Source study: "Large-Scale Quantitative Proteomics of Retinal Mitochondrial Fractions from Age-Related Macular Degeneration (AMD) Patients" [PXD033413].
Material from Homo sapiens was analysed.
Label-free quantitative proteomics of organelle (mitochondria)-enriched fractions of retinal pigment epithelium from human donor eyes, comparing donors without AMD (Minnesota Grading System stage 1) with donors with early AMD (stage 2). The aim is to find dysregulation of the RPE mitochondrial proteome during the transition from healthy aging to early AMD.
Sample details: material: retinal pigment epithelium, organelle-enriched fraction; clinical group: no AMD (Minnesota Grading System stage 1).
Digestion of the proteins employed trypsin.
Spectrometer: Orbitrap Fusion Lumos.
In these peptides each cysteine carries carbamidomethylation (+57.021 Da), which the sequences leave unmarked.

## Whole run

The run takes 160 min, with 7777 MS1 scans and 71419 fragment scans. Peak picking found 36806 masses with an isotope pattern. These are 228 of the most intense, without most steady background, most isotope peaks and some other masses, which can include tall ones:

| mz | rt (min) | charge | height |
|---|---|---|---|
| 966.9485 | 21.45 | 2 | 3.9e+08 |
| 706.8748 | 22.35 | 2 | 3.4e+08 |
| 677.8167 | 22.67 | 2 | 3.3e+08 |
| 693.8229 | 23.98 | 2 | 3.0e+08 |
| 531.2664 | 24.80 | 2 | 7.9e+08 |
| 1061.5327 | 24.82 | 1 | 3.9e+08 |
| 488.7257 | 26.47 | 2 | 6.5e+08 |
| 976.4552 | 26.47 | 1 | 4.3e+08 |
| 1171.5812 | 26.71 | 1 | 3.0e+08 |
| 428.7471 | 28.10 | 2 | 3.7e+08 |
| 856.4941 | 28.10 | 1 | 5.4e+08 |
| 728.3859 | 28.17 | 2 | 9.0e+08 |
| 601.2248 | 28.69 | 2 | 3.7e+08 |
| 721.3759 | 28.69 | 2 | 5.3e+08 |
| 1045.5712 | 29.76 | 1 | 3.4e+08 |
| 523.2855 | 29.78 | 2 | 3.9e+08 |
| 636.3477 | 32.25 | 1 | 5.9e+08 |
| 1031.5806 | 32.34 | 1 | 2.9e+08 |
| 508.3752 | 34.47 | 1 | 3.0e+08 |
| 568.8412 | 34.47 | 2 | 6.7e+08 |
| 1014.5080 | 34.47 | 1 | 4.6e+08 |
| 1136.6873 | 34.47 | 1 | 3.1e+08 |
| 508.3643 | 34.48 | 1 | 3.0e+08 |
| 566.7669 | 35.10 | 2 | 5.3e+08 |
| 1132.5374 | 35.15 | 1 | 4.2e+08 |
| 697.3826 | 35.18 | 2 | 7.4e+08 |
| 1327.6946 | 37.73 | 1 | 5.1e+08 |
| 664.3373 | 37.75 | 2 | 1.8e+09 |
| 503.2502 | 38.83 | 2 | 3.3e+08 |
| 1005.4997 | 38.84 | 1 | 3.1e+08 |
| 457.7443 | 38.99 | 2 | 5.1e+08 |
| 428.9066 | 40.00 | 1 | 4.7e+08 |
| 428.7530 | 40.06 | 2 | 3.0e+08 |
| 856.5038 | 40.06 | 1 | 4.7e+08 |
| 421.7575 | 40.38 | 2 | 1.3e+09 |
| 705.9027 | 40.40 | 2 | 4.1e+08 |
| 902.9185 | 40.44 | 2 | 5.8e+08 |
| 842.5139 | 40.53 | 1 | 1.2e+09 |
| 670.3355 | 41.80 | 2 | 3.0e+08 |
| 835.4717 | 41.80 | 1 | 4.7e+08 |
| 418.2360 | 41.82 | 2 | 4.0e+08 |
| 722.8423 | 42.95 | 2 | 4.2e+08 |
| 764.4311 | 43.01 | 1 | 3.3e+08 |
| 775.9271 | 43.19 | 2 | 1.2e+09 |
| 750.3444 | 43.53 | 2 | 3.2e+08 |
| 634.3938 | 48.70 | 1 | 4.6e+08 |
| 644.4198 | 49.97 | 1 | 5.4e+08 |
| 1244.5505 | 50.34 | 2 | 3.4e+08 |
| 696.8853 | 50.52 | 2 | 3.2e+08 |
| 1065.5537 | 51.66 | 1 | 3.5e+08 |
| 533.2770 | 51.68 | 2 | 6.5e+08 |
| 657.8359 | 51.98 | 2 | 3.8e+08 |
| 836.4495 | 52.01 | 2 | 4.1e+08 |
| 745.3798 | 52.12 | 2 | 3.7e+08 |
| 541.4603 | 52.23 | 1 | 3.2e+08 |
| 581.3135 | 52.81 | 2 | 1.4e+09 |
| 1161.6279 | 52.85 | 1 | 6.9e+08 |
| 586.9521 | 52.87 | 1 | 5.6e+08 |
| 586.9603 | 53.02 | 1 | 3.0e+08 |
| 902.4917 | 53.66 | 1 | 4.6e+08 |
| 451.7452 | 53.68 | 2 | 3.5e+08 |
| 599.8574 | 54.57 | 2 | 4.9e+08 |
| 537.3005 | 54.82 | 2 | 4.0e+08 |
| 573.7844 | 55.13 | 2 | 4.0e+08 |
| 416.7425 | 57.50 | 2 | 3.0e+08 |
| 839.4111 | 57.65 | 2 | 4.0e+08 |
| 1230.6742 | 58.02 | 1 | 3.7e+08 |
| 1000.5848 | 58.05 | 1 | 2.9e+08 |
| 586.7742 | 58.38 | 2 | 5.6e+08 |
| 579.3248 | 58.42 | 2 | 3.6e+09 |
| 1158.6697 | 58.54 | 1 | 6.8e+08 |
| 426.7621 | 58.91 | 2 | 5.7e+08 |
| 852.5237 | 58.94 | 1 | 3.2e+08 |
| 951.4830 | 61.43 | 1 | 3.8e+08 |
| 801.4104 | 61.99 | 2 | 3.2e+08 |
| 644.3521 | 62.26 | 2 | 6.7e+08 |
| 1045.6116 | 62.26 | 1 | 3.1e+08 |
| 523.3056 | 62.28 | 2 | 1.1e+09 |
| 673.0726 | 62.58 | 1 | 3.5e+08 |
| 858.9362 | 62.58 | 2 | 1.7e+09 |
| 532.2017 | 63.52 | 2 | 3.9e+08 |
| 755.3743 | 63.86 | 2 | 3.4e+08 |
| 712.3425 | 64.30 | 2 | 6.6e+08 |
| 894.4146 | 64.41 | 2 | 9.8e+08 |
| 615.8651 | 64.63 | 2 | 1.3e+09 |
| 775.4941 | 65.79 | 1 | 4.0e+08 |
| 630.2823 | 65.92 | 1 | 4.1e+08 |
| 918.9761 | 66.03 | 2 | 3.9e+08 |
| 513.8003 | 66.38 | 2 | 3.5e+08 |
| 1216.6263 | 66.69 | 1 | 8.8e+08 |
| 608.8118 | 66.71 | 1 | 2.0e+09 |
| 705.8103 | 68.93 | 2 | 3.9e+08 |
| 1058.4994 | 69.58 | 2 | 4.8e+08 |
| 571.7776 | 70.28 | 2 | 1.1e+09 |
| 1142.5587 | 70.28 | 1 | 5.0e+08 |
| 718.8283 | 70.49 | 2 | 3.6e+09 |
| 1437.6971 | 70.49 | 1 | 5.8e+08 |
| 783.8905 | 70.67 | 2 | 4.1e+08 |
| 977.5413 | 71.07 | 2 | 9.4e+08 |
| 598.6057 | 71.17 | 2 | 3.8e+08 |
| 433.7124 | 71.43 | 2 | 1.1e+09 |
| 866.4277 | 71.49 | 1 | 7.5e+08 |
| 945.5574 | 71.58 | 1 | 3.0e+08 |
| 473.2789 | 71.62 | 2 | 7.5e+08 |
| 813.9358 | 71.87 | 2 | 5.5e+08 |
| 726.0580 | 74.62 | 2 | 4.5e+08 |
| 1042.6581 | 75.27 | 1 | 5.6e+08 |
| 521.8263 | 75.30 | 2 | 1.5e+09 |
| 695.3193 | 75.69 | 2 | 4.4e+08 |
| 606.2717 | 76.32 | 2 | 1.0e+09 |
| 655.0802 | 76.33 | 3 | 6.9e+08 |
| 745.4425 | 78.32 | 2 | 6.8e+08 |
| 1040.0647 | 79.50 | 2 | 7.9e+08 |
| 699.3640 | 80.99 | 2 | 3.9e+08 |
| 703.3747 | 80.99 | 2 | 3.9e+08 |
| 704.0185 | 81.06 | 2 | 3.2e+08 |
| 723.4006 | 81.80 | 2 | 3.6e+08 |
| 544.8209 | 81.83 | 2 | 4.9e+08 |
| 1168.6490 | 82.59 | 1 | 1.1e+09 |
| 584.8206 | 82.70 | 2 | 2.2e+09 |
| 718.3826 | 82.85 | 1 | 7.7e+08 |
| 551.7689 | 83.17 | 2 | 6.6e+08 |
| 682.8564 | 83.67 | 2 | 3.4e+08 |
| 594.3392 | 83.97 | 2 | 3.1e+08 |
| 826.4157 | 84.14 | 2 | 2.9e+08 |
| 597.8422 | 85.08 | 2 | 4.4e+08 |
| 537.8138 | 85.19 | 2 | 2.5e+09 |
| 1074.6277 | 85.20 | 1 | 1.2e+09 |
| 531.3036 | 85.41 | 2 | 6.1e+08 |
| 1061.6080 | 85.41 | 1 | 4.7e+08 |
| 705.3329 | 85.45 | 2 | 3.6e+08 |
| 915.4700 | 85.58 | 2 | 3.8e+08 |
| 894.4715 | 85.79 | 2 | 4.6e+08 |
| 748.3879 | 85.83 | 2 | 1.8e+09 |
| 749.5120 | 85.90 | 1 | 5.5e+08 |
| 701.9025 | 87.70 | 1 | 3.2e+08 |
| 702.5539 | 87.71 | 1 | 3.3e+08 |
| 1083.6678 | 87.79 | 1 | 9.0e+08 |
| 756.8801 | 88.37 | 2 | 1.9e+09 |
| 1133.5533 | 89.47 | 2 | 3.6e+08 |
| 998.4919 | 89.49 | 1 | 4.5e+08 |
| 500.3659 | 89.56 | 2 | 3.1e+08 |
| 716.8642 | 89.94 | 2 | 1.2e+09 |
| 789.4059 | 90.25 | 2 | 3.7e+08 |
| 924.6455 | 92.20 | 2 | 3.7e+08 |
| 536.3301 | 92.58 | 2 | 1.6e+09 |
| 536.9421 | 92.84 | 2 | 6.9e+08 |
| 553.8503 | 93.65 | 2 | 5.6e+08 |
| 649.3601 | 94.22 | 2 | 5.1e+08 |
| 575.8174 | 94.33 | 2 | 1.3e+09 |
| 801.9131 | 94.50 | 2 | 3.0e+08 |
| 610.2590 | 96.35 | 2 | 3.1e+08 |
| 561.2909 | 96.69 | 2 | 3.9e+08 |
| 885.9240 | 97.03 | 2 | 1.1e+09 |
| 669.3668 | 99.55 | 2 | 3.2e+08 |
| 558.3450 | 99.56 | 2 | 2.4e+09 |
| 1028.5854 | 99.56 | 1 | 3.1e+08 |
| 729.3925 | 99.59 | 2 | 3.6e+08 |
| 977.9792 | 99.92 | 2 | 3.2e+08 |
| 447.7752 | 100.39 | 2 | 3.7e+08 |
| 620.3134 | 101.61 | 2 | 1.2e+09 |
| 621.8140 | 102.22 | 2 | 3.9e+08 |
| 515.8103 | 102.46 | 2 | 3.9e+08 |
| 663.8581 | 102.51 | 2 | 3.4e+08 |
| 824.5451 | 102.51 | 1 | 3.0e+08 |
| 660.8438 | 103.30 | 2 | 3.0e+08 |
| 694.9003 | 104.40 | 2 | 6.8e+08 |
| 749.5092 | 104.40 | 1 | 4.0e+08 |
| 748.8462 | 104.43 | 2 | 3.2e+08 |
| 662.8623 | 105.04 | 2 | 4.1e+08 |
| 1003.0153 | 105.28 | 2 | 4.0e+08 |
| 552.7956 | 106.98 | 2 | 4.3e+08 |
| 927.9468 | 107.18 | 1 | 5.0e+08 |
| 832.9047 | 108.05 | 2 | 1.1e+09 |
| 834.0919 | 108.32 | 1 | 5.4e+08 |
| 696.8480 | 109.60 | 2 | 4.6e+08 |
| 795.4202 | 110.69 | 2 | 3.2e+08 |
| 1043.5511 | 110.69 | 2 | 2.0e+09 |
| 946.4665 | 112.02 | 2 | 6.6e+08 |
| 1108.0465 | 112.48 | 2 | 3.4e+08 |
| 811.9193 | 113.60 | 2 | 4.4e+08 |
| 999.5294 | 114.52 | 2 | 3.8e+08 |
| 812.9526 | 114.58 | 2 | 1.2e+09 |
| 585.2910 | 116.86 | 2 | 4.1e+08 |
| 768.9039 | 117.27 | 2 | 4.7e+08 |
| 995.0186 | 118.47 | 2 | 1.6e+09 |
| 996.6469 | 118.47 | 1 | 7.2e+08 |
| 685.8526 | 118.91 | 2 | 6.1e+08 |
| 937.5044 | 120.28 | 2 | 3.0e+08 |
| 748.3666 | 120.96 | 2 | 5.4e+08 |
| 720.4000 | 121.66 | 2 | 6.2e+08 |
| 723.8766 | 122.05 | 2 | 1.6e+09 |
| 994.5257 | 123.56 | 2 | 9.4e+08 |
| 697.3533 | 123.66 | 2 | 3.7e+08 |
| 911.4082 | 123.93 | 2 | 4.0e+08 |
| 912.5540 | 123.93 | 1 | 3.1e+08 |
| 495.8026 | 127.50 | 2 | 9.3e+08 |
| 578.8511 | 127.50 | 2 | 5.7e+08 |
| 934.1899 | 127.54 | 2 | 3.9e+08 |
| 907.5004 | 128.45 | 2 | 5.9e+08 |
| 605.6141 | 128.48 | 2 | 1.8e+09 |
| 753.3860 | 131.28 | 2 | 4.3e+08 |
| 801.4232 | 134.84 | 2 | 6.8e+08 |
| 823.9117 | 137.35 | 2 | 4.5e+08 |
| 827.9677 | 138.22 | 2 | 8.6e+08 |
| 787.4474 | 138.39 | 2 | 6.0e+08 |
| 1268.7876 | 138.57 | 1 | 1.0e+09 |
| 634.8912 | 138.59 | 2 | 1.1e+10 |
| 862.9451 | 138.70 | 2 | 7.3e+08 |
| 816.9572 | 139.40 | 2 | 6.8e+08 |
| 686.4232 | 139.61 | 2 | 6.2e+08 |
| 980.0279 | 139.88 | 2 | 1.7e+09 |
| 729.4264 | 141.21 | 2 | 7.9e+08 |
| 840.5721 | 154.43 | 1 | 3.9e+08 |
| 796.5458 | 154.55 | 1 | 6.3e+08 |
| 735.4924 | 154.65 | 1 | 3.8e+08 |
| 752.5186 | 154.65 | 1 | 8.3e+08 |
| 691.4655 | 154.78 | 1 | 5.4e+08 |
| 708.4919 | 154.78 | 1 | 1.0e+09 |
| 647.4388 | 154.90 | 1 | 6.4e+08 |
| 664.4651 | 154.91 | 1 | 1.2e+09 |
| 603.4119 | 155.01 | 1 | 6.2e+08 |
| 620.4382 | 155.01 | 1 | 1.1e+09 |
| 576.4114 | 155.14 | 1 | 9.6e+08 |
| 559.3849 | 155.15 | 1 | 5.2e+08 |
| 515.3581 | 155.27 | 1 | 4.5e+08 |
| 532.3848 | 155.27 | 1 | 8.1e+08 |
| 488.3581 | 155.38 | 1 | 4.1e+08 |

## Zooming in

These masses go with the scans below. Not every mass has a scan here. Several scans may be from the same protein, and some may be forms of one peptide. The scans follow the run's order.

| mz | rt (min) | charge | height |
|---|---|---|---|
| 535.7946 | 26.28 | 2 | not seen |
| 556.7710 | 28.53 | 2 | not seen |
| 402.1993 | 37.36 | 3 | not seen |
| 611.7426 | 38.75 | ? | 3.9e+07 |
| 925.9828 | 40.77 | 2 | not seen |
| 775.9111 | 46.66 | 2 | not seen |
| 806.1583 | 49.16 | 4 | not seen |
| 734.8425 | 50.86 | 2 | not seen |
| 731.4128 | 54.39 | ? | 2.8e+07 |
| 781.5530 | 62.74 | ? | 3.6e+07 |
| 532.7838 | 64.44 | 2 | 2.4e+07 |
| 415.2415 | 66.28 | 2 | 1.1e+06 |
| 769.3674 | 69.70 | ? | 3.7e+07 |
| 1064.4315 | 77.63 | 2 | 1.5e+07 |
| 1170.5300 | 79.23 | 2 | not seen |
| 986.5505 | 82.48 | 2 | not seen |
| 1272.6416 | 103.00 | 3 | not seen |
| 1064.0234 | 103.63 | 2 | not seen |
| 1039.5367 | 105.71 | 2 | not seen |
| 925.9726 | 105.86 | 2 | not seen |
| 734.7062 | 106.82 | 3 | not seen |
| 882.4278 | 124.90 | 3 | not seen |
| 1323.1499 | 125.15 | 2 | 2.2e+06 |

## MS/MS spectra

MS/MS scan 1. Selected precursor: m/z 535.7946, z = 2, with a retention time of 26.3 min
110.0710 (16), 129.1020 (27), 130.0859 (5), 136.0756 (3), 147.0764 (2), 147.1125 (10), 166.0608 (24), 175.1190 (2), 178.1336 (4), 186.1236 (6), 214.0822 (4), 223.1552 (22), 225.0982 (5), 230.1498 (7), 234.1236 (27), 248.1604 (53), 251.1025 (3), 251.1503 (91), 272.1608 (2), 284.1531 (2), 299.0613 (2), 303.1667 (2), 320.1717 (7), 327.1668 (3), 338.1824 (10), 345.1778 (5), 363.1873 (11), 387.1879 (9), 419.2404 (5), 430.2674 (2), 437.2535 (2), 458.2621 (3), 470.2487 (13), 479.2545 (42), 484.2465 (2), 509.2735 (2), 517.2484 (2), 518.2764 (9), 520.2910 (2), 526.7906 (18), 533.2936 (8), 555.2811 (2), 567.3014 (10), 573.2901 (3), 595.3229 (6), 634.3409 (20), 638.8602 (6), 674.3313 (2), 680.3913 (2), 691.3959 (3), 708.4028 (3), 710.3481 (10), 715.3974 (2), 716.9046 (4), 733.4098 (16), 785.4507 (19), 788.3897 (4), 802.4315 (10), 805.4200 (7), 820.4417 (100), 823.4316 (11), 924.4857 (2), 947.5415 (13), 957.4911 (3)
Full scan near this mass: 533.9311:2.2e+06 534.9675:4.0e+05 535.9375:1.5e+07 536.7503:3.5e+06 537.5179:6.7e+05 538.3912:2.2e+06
Fragment annotation:
y1: 147.1125
y2: 248.1604
y3: 363.1873
y5: 533.2936
y6: 634.3409
y7: 733.4098
y8: 820.4417
y9^2+: 479.2545
b2: 251.1503
b3: 338.1824
b4: 437.2535
b6: 595.3229
b7: 708.4028
b8: 823.4316
b9: 924.4857
y1-H2O: 129.1020
y1-NH3: 130.0859
y2-H2O: 230.1498
y3-H2O: 345.1778
y4-H2O: 458.2621
y7-H2O: 715.3974
y8-H2O: 802.4315
y9-H2O^2+: 470.2487
b3-H2O: 320.1717
b4-H2O: 419.2404
b5-H2O: 520.2910
b8-H2O: 805.4200
a2: 223.1552
prec-H2O^2+: 526.7906
internal HS: 225.0982
internal TGI: 272.1608
internal TGID: 387.1879
imm(H): 110.0710
Leading candidate: LHSVTGIDTK (very high, 99%)
Source protein: Bestrophin-1 (BEST1, O76090)

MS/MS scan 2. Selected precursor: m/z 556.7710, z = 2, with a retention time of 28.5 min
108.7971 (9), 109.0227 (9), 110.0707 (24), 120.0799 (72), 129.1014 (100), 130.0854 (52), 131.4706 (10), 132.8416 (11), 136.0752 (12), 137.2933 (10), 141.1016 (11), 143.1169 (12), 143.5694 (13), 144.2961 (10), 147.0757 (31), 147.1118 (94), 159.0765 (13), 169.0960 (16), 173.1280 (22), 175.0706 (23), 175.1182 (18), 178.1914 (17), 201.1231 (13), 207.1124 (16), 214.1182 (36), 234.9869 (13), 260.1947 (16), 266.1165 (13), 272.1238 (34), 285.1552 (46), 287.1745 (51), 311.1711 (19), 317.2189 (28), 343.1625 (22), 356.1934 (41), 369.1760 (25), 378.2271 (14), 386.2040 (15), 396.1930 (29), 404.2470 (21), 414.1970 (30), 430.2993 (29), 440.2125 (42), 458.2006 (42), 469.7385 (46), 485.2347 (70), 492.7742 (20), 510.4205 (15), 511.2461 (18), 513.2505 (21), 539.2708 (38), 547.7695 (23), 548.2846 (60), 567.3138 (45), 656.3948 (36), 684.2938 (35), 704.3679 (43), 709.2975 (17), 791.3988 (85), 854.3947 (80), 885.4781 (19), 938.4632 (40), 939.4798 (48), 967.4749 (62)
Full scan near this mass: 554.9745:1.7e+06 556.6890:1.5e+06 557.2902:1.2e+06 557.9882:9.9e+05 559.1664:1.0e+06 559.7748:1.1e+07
Fragment annotation:
y1: 147.1118
y2: 260.1947
y3: 317.2189
y4: 404.2470
y5: 567.3138
y6: 704.3679
y7: 791.3988
y8: 938.4632
y8^2+: 469.7385
y9^2+: 513.2505
b2: 175.0706
b6: 709.2975
y1-H2O: 129.1014
y1-NH3: 130.0854
a2: 147.0757
prec-H2O^2+: 547.7695
imm(H): 110.0707
imm(F): 120.0799
imm(Y): 136.0752
Leading candidate: SSFSHYSGLK (very high, 99%)
Source protein: SERPINE1 mRNA-binding protein 1 (SERBP1, Q8NC51)

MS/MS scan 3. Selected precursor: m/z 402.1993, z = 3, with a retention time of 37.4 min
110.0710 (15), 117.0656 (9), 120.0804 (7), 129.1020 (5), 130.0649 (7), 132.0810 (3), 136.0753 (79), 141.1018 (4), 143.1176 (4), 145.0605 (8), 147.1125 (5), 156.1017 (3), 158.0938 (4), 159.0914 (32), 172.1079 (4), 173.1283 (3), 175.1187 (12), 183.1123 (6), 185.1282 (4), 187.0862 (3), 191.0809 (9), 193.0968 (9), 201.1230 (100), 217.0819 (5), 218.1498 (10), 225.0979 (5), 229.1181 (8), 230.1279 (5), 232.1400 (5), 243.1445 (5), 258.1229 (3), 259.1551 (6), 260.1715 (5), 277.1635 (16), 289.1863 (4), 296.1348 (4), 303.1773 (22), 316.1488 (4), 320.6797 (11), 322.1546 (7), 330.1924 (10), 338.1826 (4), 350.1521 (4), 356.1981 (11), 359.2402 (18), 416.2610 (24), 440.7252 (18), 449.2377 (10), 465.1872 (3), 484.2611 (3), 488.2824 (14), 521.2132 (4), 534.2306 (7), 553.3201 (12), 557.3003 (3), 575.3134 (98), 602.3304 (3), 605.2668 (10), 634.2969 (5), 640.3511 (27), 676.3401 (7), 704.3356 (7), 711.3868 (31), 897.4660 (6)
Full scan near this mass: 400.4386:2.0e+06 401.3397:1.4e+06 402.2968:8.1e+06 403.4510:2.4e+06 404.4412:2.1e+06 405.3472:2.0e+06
Fragment annotation:
y1: 175.1187
y2: 232.1400
y3: 303.1773
y4: 416.2610
y5: 553.3201
y5^2+: 277.1635
y6: 640.3511
y6^2+: 320.6797
y7: 711.3868
y7^2+: 356.1981
y8: 897.4660
y8^2+: 449.2377
b2: 145.0605
y1-NH3: 158.0938
y8-NH3^2+: 440.7252
a2: 117.0656
internal LA: 185.1282
internal SH: 225.0979
internal WA-CO: 230.1279
internal WA: 258.1229
internal ASH: 296.1348
internal YW-CO: 322.1546
internal SHL: 338.1826
internal YW: 350.1521
imm(H): 110.0710
imm(Y): 136.0753
imm(W): 159.0914
Leading candidate: SGYWASHLAGR (very high, 99%)
Source protein: UDP-glucose:glycoprotein glucosyltransferase 1 (UGGT1, Q9NYU2)
Another precursor seems to contribute: DLSEALR (2+), giving b2 229.1181, b3 316.1488, y3 359.2402, y4 488.2824, y5 575.3134

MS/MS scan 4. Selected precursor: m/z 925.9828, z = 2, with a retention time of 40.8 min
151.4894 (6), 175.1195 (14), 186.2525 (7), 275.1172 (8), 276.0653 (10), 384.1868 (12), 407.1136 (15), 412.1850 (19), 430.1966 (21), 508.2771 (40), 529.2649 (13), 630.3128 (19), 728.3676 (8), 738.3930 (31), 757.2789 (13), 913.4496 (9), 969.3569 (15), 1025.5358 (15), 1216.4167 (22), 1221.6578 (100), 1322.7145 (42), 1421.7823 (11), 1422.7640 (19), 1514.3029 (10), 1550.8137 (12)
Fragment annotation:
y1: 175.1195
y6: 738.3930
y9: 1025.5358
y11: 1221.6578
y12: 1322.7145
y13: 1421.7823
y14: 1550.8137
b4: 430.1966
b5: 529.2649
b6: 630.3128
b4-H2O: 412.1850
Leading candidate: DGKEVTPVSSIPVETHR (very high, 99%)
Source protein: Endoplasmic reticulum transmembrane helix translocase (ATP13A1, Q9HD20)

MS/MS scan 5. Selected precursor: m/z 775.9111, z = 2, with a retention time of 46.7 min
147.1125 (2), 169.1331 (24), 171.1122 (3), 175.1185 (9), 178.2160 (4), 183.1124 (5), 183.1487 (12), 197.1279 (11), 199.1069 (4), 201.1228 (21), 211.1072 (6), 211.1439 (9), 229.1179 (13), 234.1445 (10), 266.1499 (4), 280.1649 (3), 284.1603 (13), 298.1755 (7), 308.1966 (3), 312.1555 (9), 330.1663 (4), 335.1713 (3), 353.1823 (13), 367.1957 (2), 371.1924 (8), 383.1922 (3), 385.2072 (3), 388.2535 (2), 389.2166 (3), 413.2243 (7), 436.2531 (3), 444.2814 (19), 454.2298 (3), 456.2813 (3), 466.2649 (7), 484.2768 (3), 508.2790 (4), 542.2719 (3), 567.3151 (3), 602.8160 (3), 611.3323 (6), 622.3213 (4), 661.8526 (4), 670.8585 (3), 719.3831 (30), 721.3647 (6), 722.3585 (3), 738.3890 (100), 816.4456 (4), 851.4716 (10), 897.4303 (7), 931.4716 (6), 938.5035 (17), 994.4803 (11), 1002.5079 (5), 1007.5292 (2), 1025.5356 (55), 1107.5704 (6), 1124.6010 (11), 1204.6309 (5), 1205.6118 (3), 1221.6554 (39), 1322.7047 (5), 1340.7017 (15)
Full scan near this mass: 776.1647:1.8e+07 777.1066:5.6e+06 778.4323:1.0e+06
Relative to scan 4, this peptide measures about 300.14 Da lighter. Shared peaks include that scan's y1, y6, y9, y11 and y12. Moved by the same mass: scan 4's b5 to 229.1179 (b2 here), b6 to 330.1663 (b3 here).
Fragment annotation:
y1: 175.1185
y3: 413.2243
y4: 542.2719
y6: 738.3890
y7: 851.4716
y8: 938.5035
y9: 1025.5356
y10: 1124.6010
y11: 1221.6554
y11^2+: 611.3323
y12: 1322.7047
y12^2+: 661.8526
b2: 229.1179
b3: 330.1663
y6-NH3: 721.3647
y9-H2O: 1007.5292
y10-NH3: 1107.5704
y11-NH3: 1204.6309
y11-NH3^2+: 602.8160
b2-H2O: 211.1072
b3-H2O: 312.1555
b5-H2O: 508.2790
a2: 201.1228
internal PV-CO: 169.1331
internal TP-CO: 171.1122
internal PV: 197.1279
internal TP: 199.1069
internal PVS-H2O: 266.1499
internal VTP-H2O: 280.1649
internal PVS: 284.1603
internal VTP: 298.1755
internal PVSS: 371.1924
internal TPVS: 385.2072
internal PVSSI: 484.2768
Leading candidate: EVTPVSSIPVETHR (very high, 99%)
Source protein: Endoplasmic reticulum transmembrane helix translocase (ATP13A1, Q9HD20)
Another precursor seems to contribute: IPPLQADKEDPISK (2+), giving y1 147.1125, b2 211.1439, y2 234.1445, b3 308.1966, y4 444.2814, y7 816.4456, y8 931.4716, y9 1002.5079, y12 1340.7017

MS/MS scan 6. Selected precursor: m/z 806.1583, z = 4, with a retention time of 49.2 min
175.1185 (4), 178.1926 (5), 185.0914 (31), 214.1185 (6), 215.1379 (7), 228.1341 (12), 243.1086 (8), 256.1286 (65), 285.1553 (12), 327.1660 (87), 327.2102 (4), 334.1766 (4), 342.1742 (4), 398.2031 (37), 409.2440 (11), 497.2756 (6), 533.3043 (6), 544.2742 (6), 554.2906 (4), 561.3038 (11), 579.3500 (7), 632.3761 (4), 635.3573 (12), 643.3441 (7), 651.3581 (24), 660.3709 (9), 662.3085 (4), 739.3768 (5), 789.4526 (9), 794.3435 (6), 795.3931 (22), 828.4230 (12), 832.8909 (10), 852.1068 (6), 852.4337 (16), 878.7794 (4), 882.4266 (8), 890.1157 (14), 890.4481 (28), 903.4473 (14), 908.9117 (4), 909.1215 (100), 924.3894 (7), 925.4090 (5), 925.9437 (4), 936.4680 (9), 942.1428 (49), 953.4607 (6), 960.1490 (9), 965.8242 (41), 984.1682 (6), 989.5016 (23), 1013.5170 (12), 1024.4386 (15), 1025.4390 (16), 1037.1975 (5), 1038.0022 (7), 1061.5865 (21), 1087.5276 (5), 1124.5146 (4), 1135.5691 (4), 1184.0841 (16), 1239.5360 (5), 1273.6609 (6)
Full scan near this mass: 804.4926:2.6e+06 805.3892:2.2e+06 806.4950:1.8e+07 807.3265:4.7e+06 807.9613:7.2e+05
Fragment annotation:
y1: 175.1185
y6: 651.3581
y10: 1061.5865
y12: 1273.6609
y22^3+: 795.3931
y23^3+: 828.4230
y24^3+: 852.1068
y27^3+: 942.1428
y28^3+: 965.8242
y29^3+: 989.5016
b2: 185.0914
b3: 256.1286
b4: 327.1660
b5: 398.2031
b6: 497.2756
b7: 554.2906
b9: 739.3768
b27^3+: 890.1157
b28^3+: 909.1215
b30^3+: 984.1682
y21-NH3^2+: 1135.5691
y22-NH3^2+: 1184.0841
a3: 228.1341
internal AAA: 214.1185
internal GNA: 243.1086
internal NAV: 285.1553
internal AVGN: 342.1742
y24^3+ 13C: 852.4337
b27^3+ 13C: 890.4481
Leading candidate: [+42.0106]-AAAAAVGNAVPCGARPCGVRPDGQPKPGPQPR (very high, 99%)
Source protein: Endoplasmic reticulum transmembrane helix translocase (ATP13A1, Q9HD20)

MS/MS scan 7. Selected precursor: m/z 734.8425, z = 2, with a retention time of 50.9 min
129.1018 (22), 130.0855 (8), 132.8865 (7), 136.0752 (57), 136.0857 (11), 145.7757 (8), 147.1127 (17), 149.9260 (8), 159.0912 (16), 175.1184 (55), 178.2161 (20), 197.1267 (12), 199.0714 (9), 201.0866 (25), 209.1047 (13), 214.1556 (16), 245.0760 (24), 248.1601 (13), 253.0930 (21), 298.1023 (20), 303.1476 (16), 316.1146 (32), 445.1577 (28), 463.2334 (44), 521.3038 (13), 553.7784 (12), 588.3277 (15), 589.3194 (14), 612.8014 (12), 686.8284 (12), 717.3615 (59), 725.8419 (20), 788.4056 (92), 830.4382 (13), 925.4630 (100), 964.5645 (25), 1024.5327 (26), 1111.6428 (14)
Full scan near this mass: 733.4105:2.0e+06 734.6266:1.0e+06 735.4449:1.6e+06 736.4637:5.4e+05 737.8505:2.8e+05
Fragment annotation:
y1: 175.1184
y4: 588.3277
y5: 717.3615
y6: 788.4056
y7: 925.4630
y7^2+: 463.2334
y8: 1024.5327
y10^2+: 612.8014
b2: 245.0760
b3: 316.1146
b4: 445.1577
b3-H2O: 298.1023
prec-H2O^2+: 725.8419
internal AE: 201.0866
internal HA: 209.1047
imm(W): 159.0912
Leading candidate: EDAEVHAENWLR (very high, 99%)
Source protein: Matrix metalloproteinase-15 (MMP15, P51511)

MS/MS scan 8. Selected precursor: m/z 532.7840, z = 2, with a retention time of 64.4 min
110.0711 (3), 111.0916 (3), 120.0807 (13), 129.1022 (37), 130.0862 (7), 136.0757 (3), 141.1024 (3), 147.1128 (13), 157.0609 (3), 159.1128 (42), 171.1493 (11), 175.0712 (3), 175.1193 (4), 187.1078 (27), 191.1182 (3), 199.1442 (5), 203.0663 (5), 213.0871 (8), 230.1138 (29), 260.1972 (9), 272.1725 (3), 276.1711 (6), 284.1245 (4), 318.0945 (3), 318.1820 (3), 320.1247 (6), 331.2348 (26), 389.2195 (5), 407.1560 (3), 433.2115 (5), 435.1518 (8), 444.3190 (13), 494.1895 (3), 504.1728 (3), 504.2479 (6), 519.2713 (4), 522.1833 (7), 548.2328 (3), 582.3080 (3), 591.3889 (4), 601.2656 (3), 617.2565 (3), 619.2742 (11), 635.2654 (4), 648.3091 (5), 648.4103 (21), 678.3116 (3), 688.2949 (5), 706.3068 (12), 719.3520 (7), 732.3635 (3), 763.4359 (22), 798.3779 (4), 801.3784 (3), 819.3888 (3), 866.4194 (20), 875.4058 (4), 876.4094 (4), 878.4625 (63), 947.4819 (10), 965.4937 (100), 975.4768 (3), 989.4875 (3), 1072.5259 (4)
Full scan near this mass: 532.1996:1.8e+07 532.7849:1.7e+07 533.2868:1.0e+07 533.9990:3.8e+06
Fragment annotation:
y1: 147.1128
y2: 260.1972
y3: 331.2348
y4: 444.3190
y5: 591.3889
y6: 648.4103
y7: 763.4359
y8: 878.4625
y9: 965.4937
b2: 187.1078
y1-H2O: 129.1022
y1-NH3: 130.0862
y9-H2O: 947.4819
b3-H2O: 284.1245
a2: 159.1128
internal SD-CO: 175.0712
internal SD: 203.0663
internal SDD: 318.0945
internal GFI: 318.1820
internal DGF: 320.1247
internal GFIA: 389.2195
internal DGFI: 433.2115
internal DDGF: 435.1518
imm(F): 120.0807
Leading candidate: VSDDGFIAIK (very high, 99%)
Source protein: Proline dehydrogenase 1, mitochondrial (PRODH, O43272)

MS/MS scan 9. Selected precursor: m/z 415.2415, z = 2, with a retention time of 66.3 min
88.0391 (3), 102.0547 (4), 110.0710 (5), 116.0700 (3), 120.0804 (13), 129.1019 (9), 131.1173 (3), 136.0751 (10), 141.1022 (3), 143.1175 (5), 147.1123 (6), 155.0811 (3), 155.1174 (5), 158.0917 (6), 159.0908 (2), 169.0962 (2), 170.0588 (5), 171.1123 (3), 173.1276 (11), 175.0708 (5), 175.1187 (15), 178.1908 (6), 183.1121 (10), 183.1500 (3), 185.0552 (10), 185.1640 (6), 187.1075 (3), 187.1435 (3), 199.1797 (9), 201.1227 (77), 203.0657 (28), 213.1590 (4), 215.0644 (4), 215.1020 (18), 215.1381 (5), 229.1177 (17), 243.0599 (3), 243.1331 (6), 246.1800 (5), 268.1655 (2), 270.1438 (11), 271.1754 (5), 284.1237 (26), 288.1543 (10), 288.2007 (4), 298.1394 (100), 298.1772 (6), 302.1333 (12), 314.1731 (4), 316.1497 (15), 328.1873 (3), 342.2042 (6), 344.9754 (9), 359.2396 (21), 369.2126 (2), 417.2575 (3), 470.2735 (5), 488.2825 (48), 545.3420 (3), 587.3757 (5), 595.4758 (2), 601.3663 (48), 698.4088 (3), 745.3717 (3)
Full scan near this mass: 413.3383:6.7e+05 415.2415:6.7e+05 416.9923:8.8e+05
Fragment annotation:
y1: 175.1187
y2: 288.2007
y3: 359.2396
y4: 488.2825
y5: 601.3663
b2: 229.1177
b3: 342.2042
y1-NH3: 158.0917
y2-NH3: 271.1754
y4-H2O: 470.2735
a1: 88.0391
a2: 201.1227
internal LEA: 314.1731
imm(E): 102.0547
Leading candidate: DLLEALR (high, 85%) / DLIEAIR (very low, 15%)
These differ only by I and L, which have the same mass.
Source protein: Inositol 1,4,5-trisphosphate receptor-interacting protein (ITPRIP, Q8IWB1) (or a close relative)

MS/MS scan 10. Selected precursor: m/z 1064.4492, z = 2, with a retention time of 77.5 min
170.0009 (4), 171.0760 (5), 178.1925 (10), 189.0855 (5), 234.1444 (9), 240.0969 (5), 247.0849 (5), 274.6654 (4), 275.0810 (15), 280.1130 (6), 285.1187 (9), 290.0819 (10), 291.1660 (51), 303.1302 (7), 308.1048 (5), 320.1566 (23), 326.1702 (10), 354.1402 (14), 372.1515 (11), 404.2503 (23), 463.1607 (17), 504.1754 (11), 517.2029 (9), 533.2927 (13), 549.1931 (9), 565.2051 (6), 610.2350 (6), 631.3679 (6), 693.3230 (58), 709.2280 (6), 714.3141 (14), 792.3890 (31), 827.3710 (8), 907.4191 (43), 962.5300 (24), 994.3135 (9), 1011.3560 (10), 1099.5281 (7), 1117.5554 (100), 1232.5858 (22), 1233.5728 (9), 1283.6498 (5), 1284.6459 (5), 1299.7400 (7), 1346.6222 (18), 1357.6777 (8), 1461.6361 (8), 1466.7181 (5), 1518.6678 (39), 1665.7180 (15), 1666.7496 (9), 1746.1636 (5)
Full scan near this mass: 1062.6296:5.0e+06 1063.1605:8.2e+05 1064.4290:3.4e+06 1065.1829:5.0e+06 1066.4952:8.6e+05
Fragment annotation:
y2: 234.1444
y3: 291.1660
y4: 404.2503
y5: 533.2927
y6: 693.3230
y7: 792.3890
y8: 907.4191
y10: 1117.5554
y11: 1232.5858
y12: 1346.6222
y13: 1461.6361
y14: 1518.6678
b2: 189.0855
b3: 303.1302
b4: 463.1607
b5: 610.2350
b9: 1011.3560
b2-H2O: 171.0760
b3-H2O: 285.1187
b9-NH3: 994.3135
internal NC-CO: 247.0849
internal NC: 275.0810
internal CF-CO: 280.1130
internal CE: 290.0819
internal CF: 308.1048
internal DPI: 326.1702
internal DVCE: 504.1754
internal PIDVCE: 714.3141
Leading candidate: STNCFGDNDPIDVCEIGSK (very high, 99%)
Source protein: Inorganic pyrophosphatase 2, mitochondrial (PPA2, Q9H2U2)

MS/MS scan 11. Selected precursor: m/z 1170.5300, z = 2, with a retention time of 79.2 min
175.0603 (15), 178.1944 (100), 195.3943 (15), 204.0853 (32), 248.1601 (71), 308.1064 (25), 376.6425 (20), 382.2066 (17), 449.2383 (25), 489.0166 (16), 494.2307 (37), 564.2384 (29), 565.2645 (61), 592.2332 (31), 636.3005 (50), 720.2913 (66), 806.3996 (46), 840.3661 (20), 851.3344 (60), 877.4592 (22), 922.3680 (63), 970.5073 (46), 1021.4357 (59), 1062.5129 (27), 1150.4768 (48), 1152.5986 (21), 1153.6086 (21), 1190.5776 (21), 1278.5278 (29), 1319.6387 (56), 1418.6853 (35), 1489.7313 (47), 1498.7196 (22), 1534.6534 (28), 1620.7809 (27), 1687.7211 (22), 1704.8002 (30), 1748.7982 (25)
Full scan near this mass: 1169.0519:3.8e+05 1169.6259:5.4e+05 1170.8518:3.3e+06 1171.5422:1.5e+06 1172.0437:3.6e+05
Fragment annotation:
y2: 248.1601
y4: 494.2307
y5: 565.2645
y6: 636.3005
y8: 806.3996
y11: 1062.5129
y12: 1190.5776
y13: 1319.6387
y14: 1418.6853
y15: 1489.7313
y16: 1620.7809
b2: 308.1064
b4: 592.2332
b5: 720.2913
b6: 851.3344
b7: 922.3680
b8: 1021.4357
b9: 1150.4768
b10: 1278.5278
b13: 1534.6534
b15-NH3: 1687.7211
a4: 564.2384
Leading candidate: CFFHQMAVEQGQAGLAAMDTK (very high, 99%)
Source protein: Proline dehydrogenase 1, mitochondrial (PRODH, O43272)

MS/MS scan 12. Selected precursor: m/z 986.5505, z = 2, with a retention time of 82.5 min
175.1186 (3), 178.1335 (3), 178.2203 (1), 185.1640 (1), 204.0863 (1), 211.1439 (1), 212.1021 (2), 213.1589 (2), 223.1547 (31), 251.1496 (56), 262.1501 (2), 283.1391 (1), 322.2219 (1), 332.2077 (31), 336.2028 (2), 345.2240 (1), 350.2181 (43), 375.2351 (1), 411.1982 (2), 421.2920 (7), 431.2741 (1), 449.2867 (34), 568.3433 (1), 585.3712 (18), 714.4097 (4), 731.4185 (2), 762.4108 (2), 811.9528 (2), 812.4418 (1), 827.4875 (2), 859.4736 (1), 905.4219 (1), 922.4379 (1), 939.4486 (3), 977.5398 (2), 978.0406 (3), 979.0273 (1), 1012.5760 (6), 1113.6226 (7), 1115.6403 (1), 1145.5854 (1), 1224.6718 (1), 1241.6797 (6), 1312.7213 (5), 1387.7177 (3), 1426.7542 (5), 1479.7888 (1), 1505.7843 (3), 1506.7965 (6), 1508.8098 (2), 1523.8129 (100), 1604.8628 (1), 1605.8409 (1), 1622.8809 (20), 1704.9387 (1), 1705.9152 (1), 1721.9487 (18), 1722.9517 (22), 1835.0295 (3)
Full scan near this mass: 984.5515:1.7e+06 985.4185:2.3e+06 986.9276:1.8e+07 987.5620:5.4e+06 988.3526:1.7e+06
Fragment annotation:
y1: 175.1186
y2: 262.1501
y3: 375.2351
y5: 585.3712
y6: 714.4097
y7: 827.4875
y9: 1012.5760
y10: 1113.6226
y11: 1241.6797
y12: 1312.7213
y13: 1426.7542
y14: 1523.8129
y14^2+: 762.4108
y15: 1622.8809
y15^2+: 811.9528
y16: 1721.9487
y17: 1835.0295
b2: 251.1496
b3: 350.2181
b4: 449.2867
b7: 731.4185
b8: 859.4736
b13: 1387.7177
y5-NH3: 568.3433
y14-NH3: 1506.7965
y15-H2O: 1604.8628
y15-NH3: 1605.8409
y16-NH3: 1704.9387
b3-H2O: 332.2077
b4-H2O: 431.2741
a2: 223.1547
a3: 322.2219
a4: 421.2920
prec-H2O^2+: 977.5398
prec-NH3^2+: 978.0406
internal LV-CO: 185.1640
internal PL: 211.1439
internal PN: 212.1021
internal LV: 213.1589
internal PNA: 283.1391
internal PNAQ: 411.1982
y16 13C: 1722.9517
Leading candidate: HLVVPNAQTGQLEPLLSR (very high, 99%)
Source protein: Proline dehydrogenase 1, mitochondrial (PRODH, O43272)

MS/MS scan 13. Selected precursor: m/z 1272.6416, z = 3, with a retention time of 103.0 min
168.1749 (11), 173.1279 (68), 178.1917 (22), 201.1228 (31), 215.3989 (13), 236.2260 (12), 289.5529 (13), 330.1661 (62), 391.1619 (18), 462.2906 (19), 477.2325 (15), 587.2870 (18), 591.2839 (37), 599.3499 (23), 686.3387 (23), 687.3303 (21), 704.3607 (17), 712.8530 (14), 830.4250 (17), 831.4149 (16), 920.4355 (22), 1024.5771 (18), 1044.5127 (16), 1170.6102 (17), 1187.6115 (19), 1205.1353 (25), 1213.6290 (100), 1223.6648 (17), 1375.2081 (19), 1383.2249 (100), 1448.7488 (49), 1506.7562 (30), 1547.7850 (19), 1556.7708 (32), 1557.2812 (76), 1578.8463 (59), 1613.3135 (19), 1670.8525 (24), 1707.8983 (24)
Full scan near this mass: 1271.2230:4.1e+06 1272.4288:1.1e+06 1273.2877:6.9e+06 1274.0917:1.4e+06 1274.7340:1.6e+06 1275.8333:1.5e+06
Fragment annotation:
y4: 462.2906
y5: 599.3499
y9: 1024.5771
y14: 1578.8463
y15: 1707.8983
y21^2+: 1213.6290
y24^2+: 1383.2249
y25^2+: 1448.7488
y27^2+: 1556.7708
y28^2+: 1613.3135
b2: 201.1228
b3: 330.1661
b4: 477.2325
b5: 591.2839
b6: 704.3607
b8: 920.4355
y21-NH3^2+: 1205.1353
y27-H2O^2+: 1547.7850
b6-NH3: 687.3303
a2: 173.1279
internal EFN: 391.1619
y27^2+ 13C: 1557.2812
Leading candidate: TVEFNLTDMPEIPENHLKEPLEQSPTNIHTTLK (high, 90%)
Source protein: Bestrophin-1 (BEST1, O76090)

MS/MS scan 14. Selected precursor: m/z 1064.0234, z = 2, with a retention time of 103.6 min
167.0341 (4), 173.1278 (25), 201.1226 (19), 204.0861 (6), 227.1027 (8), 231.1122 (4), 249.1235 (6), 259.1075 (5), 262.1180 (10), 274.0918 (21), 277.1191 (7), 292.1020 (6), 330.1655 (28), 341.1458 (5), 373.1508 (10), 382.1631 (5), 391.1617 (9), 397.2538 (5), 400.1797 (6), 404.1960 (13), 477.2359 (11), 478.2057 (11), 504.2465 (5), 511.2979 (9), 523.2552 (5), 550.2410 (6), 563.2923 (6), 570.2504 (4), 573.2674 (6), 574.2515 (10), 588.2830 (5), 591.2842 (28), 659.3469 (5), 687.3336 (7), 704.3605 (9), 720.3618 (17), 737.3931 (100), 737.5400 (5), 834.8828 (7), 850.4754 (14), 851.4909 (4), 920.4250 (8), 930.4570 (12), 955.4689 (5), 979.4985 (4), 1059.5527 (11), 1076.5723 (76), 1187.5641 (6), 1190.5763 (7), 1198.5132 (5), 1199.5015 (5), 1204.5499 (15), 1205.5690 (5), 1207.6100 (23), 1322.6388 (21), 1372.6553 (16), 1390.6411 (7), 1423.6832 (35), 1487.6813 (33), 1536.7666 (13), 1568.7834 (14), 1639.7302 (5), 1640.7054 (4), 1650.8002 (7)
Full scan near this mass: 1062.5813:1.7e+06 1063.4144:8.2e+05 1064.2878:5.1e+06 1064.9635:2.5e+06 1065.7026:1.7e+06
Compared with scan 13, the neutral mass is about 1688.87 Da lighter. Shared peaks include scan 13's b2, b3, b4, b6 and b8.
Fragment annotation:
y3: 397.2538
y4: 511.2979
y6: 737.3931
y7: 850.4754
y9: 1076.5723
y10: 1207.6100
y11: 1322.6388
y12: 1423.6832
y13: 1536.7666
y14: 1650.8002
b2: 201.1226
b3: 330.1655
b4: 477.2359
b6: 704.3605
b8: 920.4250
b12: 1390.6411
y6-NH3: 720.3618
y9-NH3: 1059.5527
y10-NH3: 1190.5763
b5-H2O: 573.2674
b5-NH3: 574.2515
b6-NH3: 687.3336
b12-H2O: 1372.6553
a2: 173.1278
internal PE: 227.1027
internal EF-CO: 249.1235
internal EF-H2O: 259.1075
internal FN: 262.1180
internal EF: 277.1191
internal PEN: 341.1458
internal EFN-H2O: 373.1508
internal EFN: 391.1617
internal PENH: 478.2057
internal EFNL: 504.2465
internal PENHL: 591.2842
Leading candidate: TVEFNLTDMPEIPENHLK (very high, 99%)
Source protein: Bestrophin-1 (BEST1, O76090)

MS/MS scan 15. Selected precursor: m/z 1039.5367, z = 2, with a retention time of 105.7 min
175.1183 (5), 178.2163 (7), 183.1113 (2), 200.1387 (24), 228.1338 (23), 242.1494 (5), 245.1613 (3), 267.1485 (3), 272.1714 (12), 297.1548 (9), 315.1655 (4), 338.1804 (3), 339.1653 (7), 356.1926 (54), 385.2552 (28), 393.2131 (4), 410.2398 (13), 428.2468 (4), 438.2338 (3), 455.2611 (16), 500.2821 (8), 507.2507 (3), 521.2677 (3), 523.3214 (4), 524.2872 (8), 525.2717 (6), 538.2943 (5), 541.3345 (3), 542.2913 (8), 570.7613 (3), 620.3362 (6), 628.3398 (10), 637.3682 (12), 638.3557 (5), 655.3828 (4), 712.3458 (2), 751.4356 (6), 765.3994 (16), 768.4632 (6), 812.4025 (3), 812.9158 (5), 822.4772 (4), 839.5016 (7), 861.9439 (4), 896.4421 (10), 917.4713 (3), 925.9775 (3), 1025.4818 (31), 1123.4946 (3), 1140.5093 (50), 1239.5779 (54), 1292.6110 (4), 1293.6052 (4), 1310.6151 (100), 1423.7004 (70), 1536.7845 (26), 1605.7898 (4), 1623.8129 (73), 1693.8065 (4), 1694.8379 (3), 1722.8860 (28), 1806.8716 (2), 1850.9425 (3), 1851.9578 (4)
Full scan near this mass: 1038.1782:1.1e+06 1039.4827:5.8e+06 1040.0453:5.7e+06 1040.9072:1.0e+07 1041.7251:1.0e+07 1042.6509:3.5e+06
Fragment annotation:
y1: 175.1183
y2: 272.1714
y3: 385.2552
y4: 500.2821
y5: 628.3398
y6: 765.3994
y7: 896.4421
y8: 1025.4818
y9: 1140.5093
y9^2+: 570.7613
y10: 1239.5779
y11: 1310.6151
y12: 1423.7004
y12^2+: 712.3458
y13: 1536.7845
y14: 1623.8129
y15: 1722.8860
y15^2+: 861.9439
y16: 1850.9425
y16^2+: 925.9775
b2: 228.1338
b3: 356.1926
b4: 455.2611
b5: 542.2913
b6: 655.3828
b7: 768.4632
b8: 839.5016
b15: 1693.8065
y11-H2O: 1292.6110
y14-H2O: 1605.7898
b3-H2O: 338.1804
b3-NH3: 339.1653
b4-NH3: 438.2338
b5-H2O: 524.2872
b5-NH3: 525.2717
b6-H2O: 637.3682
b6-NH3: 638.3557
b7-NH3: 751.4356
b8-NH3: 822.4772
a2: 200.1387
internal LQ: 242.1494
internal QVS-H2O: 297.1548
internal QVS: 315.1655
internal LQVS: 428.2468
y11-H2O 13C: 1293.6052
y16 13C: 1851.9578
Leading candidate: NLQVSLLAVDEMHQDLPR (very high, 99%)
Source protein: Bestrophin-1 (BEST1, O76090)

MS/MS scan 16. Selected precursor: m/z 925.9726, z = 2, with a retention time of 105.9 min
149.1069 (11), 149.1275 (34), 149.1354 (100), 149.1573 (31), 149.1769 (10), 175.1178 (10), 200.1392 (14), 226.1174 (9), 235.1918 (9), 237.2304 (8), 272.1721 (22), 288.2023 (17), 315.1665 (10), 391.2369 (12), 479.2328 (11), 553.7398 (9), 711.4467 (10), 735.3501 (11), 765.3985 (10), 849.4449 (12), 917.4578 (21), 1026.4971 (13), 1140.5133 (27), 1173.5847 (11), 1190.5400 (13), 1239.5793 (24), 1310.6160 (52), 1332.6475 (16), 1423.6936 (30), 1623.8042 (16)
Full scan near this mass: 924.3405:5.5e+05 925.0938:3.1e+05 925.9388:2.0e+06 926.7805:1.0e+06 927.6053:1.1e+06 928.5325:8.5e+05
Relative to scan 15, the neutral mass is about 227.13 Da lighter. Recurring here: scan 15's y1, y2, y6, y9, y10, y11, y12 and y14. Moved by the same mass: scan 15's b5 to 315.1665 (b3 here).
Fragment annotation:
y1: 175.1178
y2: 272.1721
y6: 765.3985
y9: 1140.5133
y10: 1239.5793
y11: 1310.6160
y12: 1423.6936
y14: 1623.8042
b3: 315.1665
b7: 711.4467
a2: 200.1392
prec-NH3^2+: 917.4578
Leading candidate: QVSLLAVDEMHQDLPR (very high, 99%)
Source protein: Bestrophin-1 (BEST1, O76090)

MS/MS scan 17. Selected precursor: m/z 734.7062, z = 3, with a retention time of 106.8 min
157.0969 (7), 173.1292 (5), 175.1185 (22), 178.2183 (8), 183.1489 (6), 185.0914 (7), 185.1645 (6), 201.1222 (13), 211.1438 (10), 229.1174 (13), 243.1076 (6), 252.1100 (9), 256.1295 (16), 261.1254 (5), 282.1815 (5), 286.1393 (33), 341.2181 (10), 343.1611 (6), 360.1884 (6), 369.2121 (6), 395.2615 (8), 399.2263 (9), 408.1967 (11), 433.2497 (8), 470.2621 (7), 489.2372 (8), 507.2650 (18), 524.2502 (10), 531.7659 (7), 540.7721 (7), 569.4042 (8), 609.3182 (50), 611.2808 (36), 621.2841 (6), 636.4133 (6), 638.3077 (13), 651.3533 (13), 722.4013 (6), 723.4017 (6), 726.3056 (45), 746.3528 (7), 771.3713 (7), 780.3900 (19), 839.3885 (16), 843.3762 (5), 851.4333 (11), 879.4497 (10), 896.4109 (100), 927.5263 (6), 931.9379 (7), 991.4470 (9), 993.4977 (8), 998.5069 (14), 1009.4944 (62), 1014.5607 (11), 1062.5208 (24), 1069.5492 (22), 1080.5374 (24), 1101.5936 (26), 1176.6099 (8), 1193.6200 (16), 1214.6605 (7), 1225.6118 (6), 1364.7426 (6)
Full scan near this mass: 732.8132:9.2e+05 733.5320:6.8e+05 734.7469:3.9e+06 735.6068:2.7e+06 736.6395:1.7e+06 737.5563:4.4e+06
Fragment annotation:
y1: 175.1185
y4: 524.2502
y5: 611.2808
y6: 726.3056
y7: 839.3885
y8: 896.4109
y9: 1009.4944
b5: 651.3533
b6: 780.3900
b7: 879.4497
b8: 993.4977
b9: 1080.5374
b9^2+: 540.7721
b10: 1193.6200
b9-H2O: 1062.5208
b9-H2O^2+: 531.7659
internal SI-CO: 173.1292
internal SI: 201.1222
internal YP: 261.1254
internal EVN: 343.1611
internal PYVE: 489.2372
Leading candidate: KYPYVEVNSILGIDSAYDR (very high, 99%)
Source protein: UDP-glucose:glycoprotein glucosyltransferase 1 (UGGT1, Q9NYU2)
Another precursor seems to contribute: DLGLAFEIPPHMK (2+), giving b2 229.1174, b3 286.1393, b4 399.2263, b5 470.2621, y5 609.3182, y6 722.4013, y8 998.5069, y9 1069.5492

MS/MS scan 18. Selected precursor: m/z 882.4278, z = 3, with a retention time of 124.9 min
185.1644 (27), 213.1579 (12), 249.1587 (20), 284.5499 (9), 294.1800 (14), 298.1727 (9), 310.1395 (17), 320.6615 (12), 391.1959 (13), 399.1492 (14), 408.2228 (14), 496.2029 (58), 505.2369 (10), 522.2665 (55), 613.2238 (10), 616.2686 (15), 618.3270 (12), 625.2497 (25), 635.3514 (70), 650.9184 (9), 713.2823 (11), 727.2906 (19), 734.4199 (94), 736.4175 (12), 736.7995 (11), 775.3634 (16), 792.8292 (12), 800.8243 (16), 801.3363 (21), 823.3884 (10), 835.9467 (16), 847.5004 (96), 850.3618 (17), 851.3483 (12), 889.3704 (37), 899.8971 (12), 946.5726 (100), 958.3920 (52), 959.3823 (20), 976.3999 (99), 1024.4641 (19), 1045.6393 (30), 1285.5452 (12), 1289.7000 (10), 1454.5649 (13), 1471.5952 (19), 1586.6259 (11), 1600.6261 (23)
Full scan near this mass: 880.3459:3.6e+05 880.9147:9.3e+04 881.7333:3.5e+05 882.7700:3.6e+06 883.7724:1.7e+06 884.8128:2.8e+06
Fragment annotation:
y2: 294.1800
y3: 408.2228
y4: 522.2665
y5: 635.3514
y6: 734.4199
y7: 847.5004
y8: 946.5726
y9: 1045.6393
y11: 1289.7000
b5: 616.2686
b8: 889.3704
b9: 976.3999
b12: 1285.5452
b14: 1471.5952
b15: 1600.6261
b15^2+: 800.8243
b16^2+: 850.3618
b17^2+: 899.8971
y3-NH3: 391.1959
y4-NH3: 505.2369
y5-NH3: 618.3270
b9-H2O: 958.3920
b14-H2O^2+: 727.2906
a2: 249.1587
internal VI-CO: 185.1644
internal VI: 213.1579
internal PPD: 310.1395
internal PDAD: 399.1492
internal PPDAD: 496.2029
internal PPDADE: 625.2497
Leading candidate: IYSHDGTDSPPDADEVVIVLNNFK (very high, 99%)
Source protein: UDP-glucose:glycoprotein glucosyltransferase 1 (UGGT1, Q9NYU2)

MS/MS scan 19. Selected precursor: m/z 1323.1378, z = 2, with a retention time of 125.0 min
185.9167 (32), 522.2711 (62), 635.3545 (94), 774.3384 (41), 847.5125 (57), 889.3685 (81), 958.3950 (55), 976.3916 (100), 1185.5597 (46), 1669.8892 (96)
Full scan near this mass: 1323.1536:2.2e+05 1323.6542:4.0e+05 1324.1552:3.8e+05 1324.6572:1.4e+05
Same neutral mass as scan 18, in a different charge state and at about the same time. Shared peaks include that scan's b8, b9, y4, y5 and y7.
Fragment annotation:
y4: 522.2711
y5: 635.3545
y7: 847.5125
y15: 1669.8892
b7: 774.3384
b8: 889.3685
b9: 976.3916
b9-H2O: 958.3950
Leading candidate: IYSHDGTDSPPDADEVVIVLNNFK (high, 90%)
Source protein: UDP-glucose:glycoprotein glucosyltransferase 1 (UGGT1, Q9NYU2)

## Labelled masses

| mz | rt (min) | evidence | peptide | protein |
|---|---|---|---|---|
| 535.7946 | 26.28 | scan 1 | LHSVTGIDTK | BEST1 |
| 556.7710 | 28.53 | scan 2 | SSFSHYSGLK | SERBP1 |
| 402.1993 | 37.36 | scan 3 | SGYWASHLAGR | UGGT1 |
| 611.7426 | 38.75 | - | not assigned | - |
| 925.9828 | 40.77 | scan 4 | DGKEVTPVSSIPVETHR | ATP13A1 |
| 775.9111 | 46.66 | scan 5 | EVTPVSSIPVETHR | ATP13A1 |
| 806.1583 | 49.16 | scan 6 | [+42.0106]-AAAAAVGNAVPCGARPCGVRPDGQPKPGPQPR | ATP13A1 |
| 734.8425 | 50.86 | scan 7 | EDAEVHAENWLR | MMP15 |
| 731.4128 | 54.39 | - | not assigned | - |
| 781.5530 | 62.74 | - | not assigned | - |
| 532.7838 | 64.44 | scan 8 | VSDDGFIAIK | PRODH |
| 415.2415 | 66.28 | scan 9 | DLLEALR | ITPRIP (or a close relative) |
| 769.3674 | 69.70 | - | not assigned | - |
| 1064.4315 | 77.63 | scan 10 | STNCFGDNDPIDVCEIGSK | PPA2 |
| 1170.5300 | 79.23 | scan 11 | CFFHQMAVEQGQAGLAAMDTK | PRODH |
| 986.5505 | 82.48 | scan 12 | HLVVPNAQTGQLEPLLSR | PRODH |
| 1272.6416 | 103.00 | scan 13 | TVEFNLTDMPEIPENHLKEPLEQSPTNIHTTLK | BEST1 |
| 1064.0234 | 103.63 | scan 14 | TVEFNLTDMPEIPENHLK | BEST1 |
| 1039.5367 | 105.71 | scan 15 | NLQVSLLAVDEMHQDLPR | BEST1 |
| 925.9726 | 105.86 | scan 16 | QVSLLAVDEMHQDLPR | BEST1 |
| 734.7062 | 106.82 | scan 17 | KYPYVEVNSILGIDSAYDR | UGGT1 |
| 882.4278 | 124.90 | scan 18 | IYSHDGTDSPPDADEVVIVLNNFK | UGGT1 |
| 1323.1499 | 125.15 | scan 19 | IYSHDGTDSPPDADEVVIVLNNFK | UGGT1 |

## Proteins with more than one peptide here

- Scans 1, 13, 14, 15 and 16: 5 peptides of Bestrophin-1 (BEST1, O76090). These scans cover residues 314-331, 489-498 and 536-568 of its 585 residues.
- Scans 3, 17, 18 and 19: 3 peptides of UDP-glucose:glycoprotein glucosyltransferase 1 (UGGT1, Q9NYU2). These scans cover residues 596-614, 1178-1201 and 1400-1410 of its 1555 residues.
- Scans 4, 5 and 6: 3 peptides of Endoplasmic reticulum transmembrane helix translocase (ATP13A1, Q9HD20). These scans cover residues 2-33 and 553-569 of its 1204 residues.
- Scans 8, 11 and 12: 3 peptides of Proline dehydrogenase 1, mitochondrial (PRODH, O43272). These scans cover residues 225-234, 256-276 and 330-347 of its 600 residues.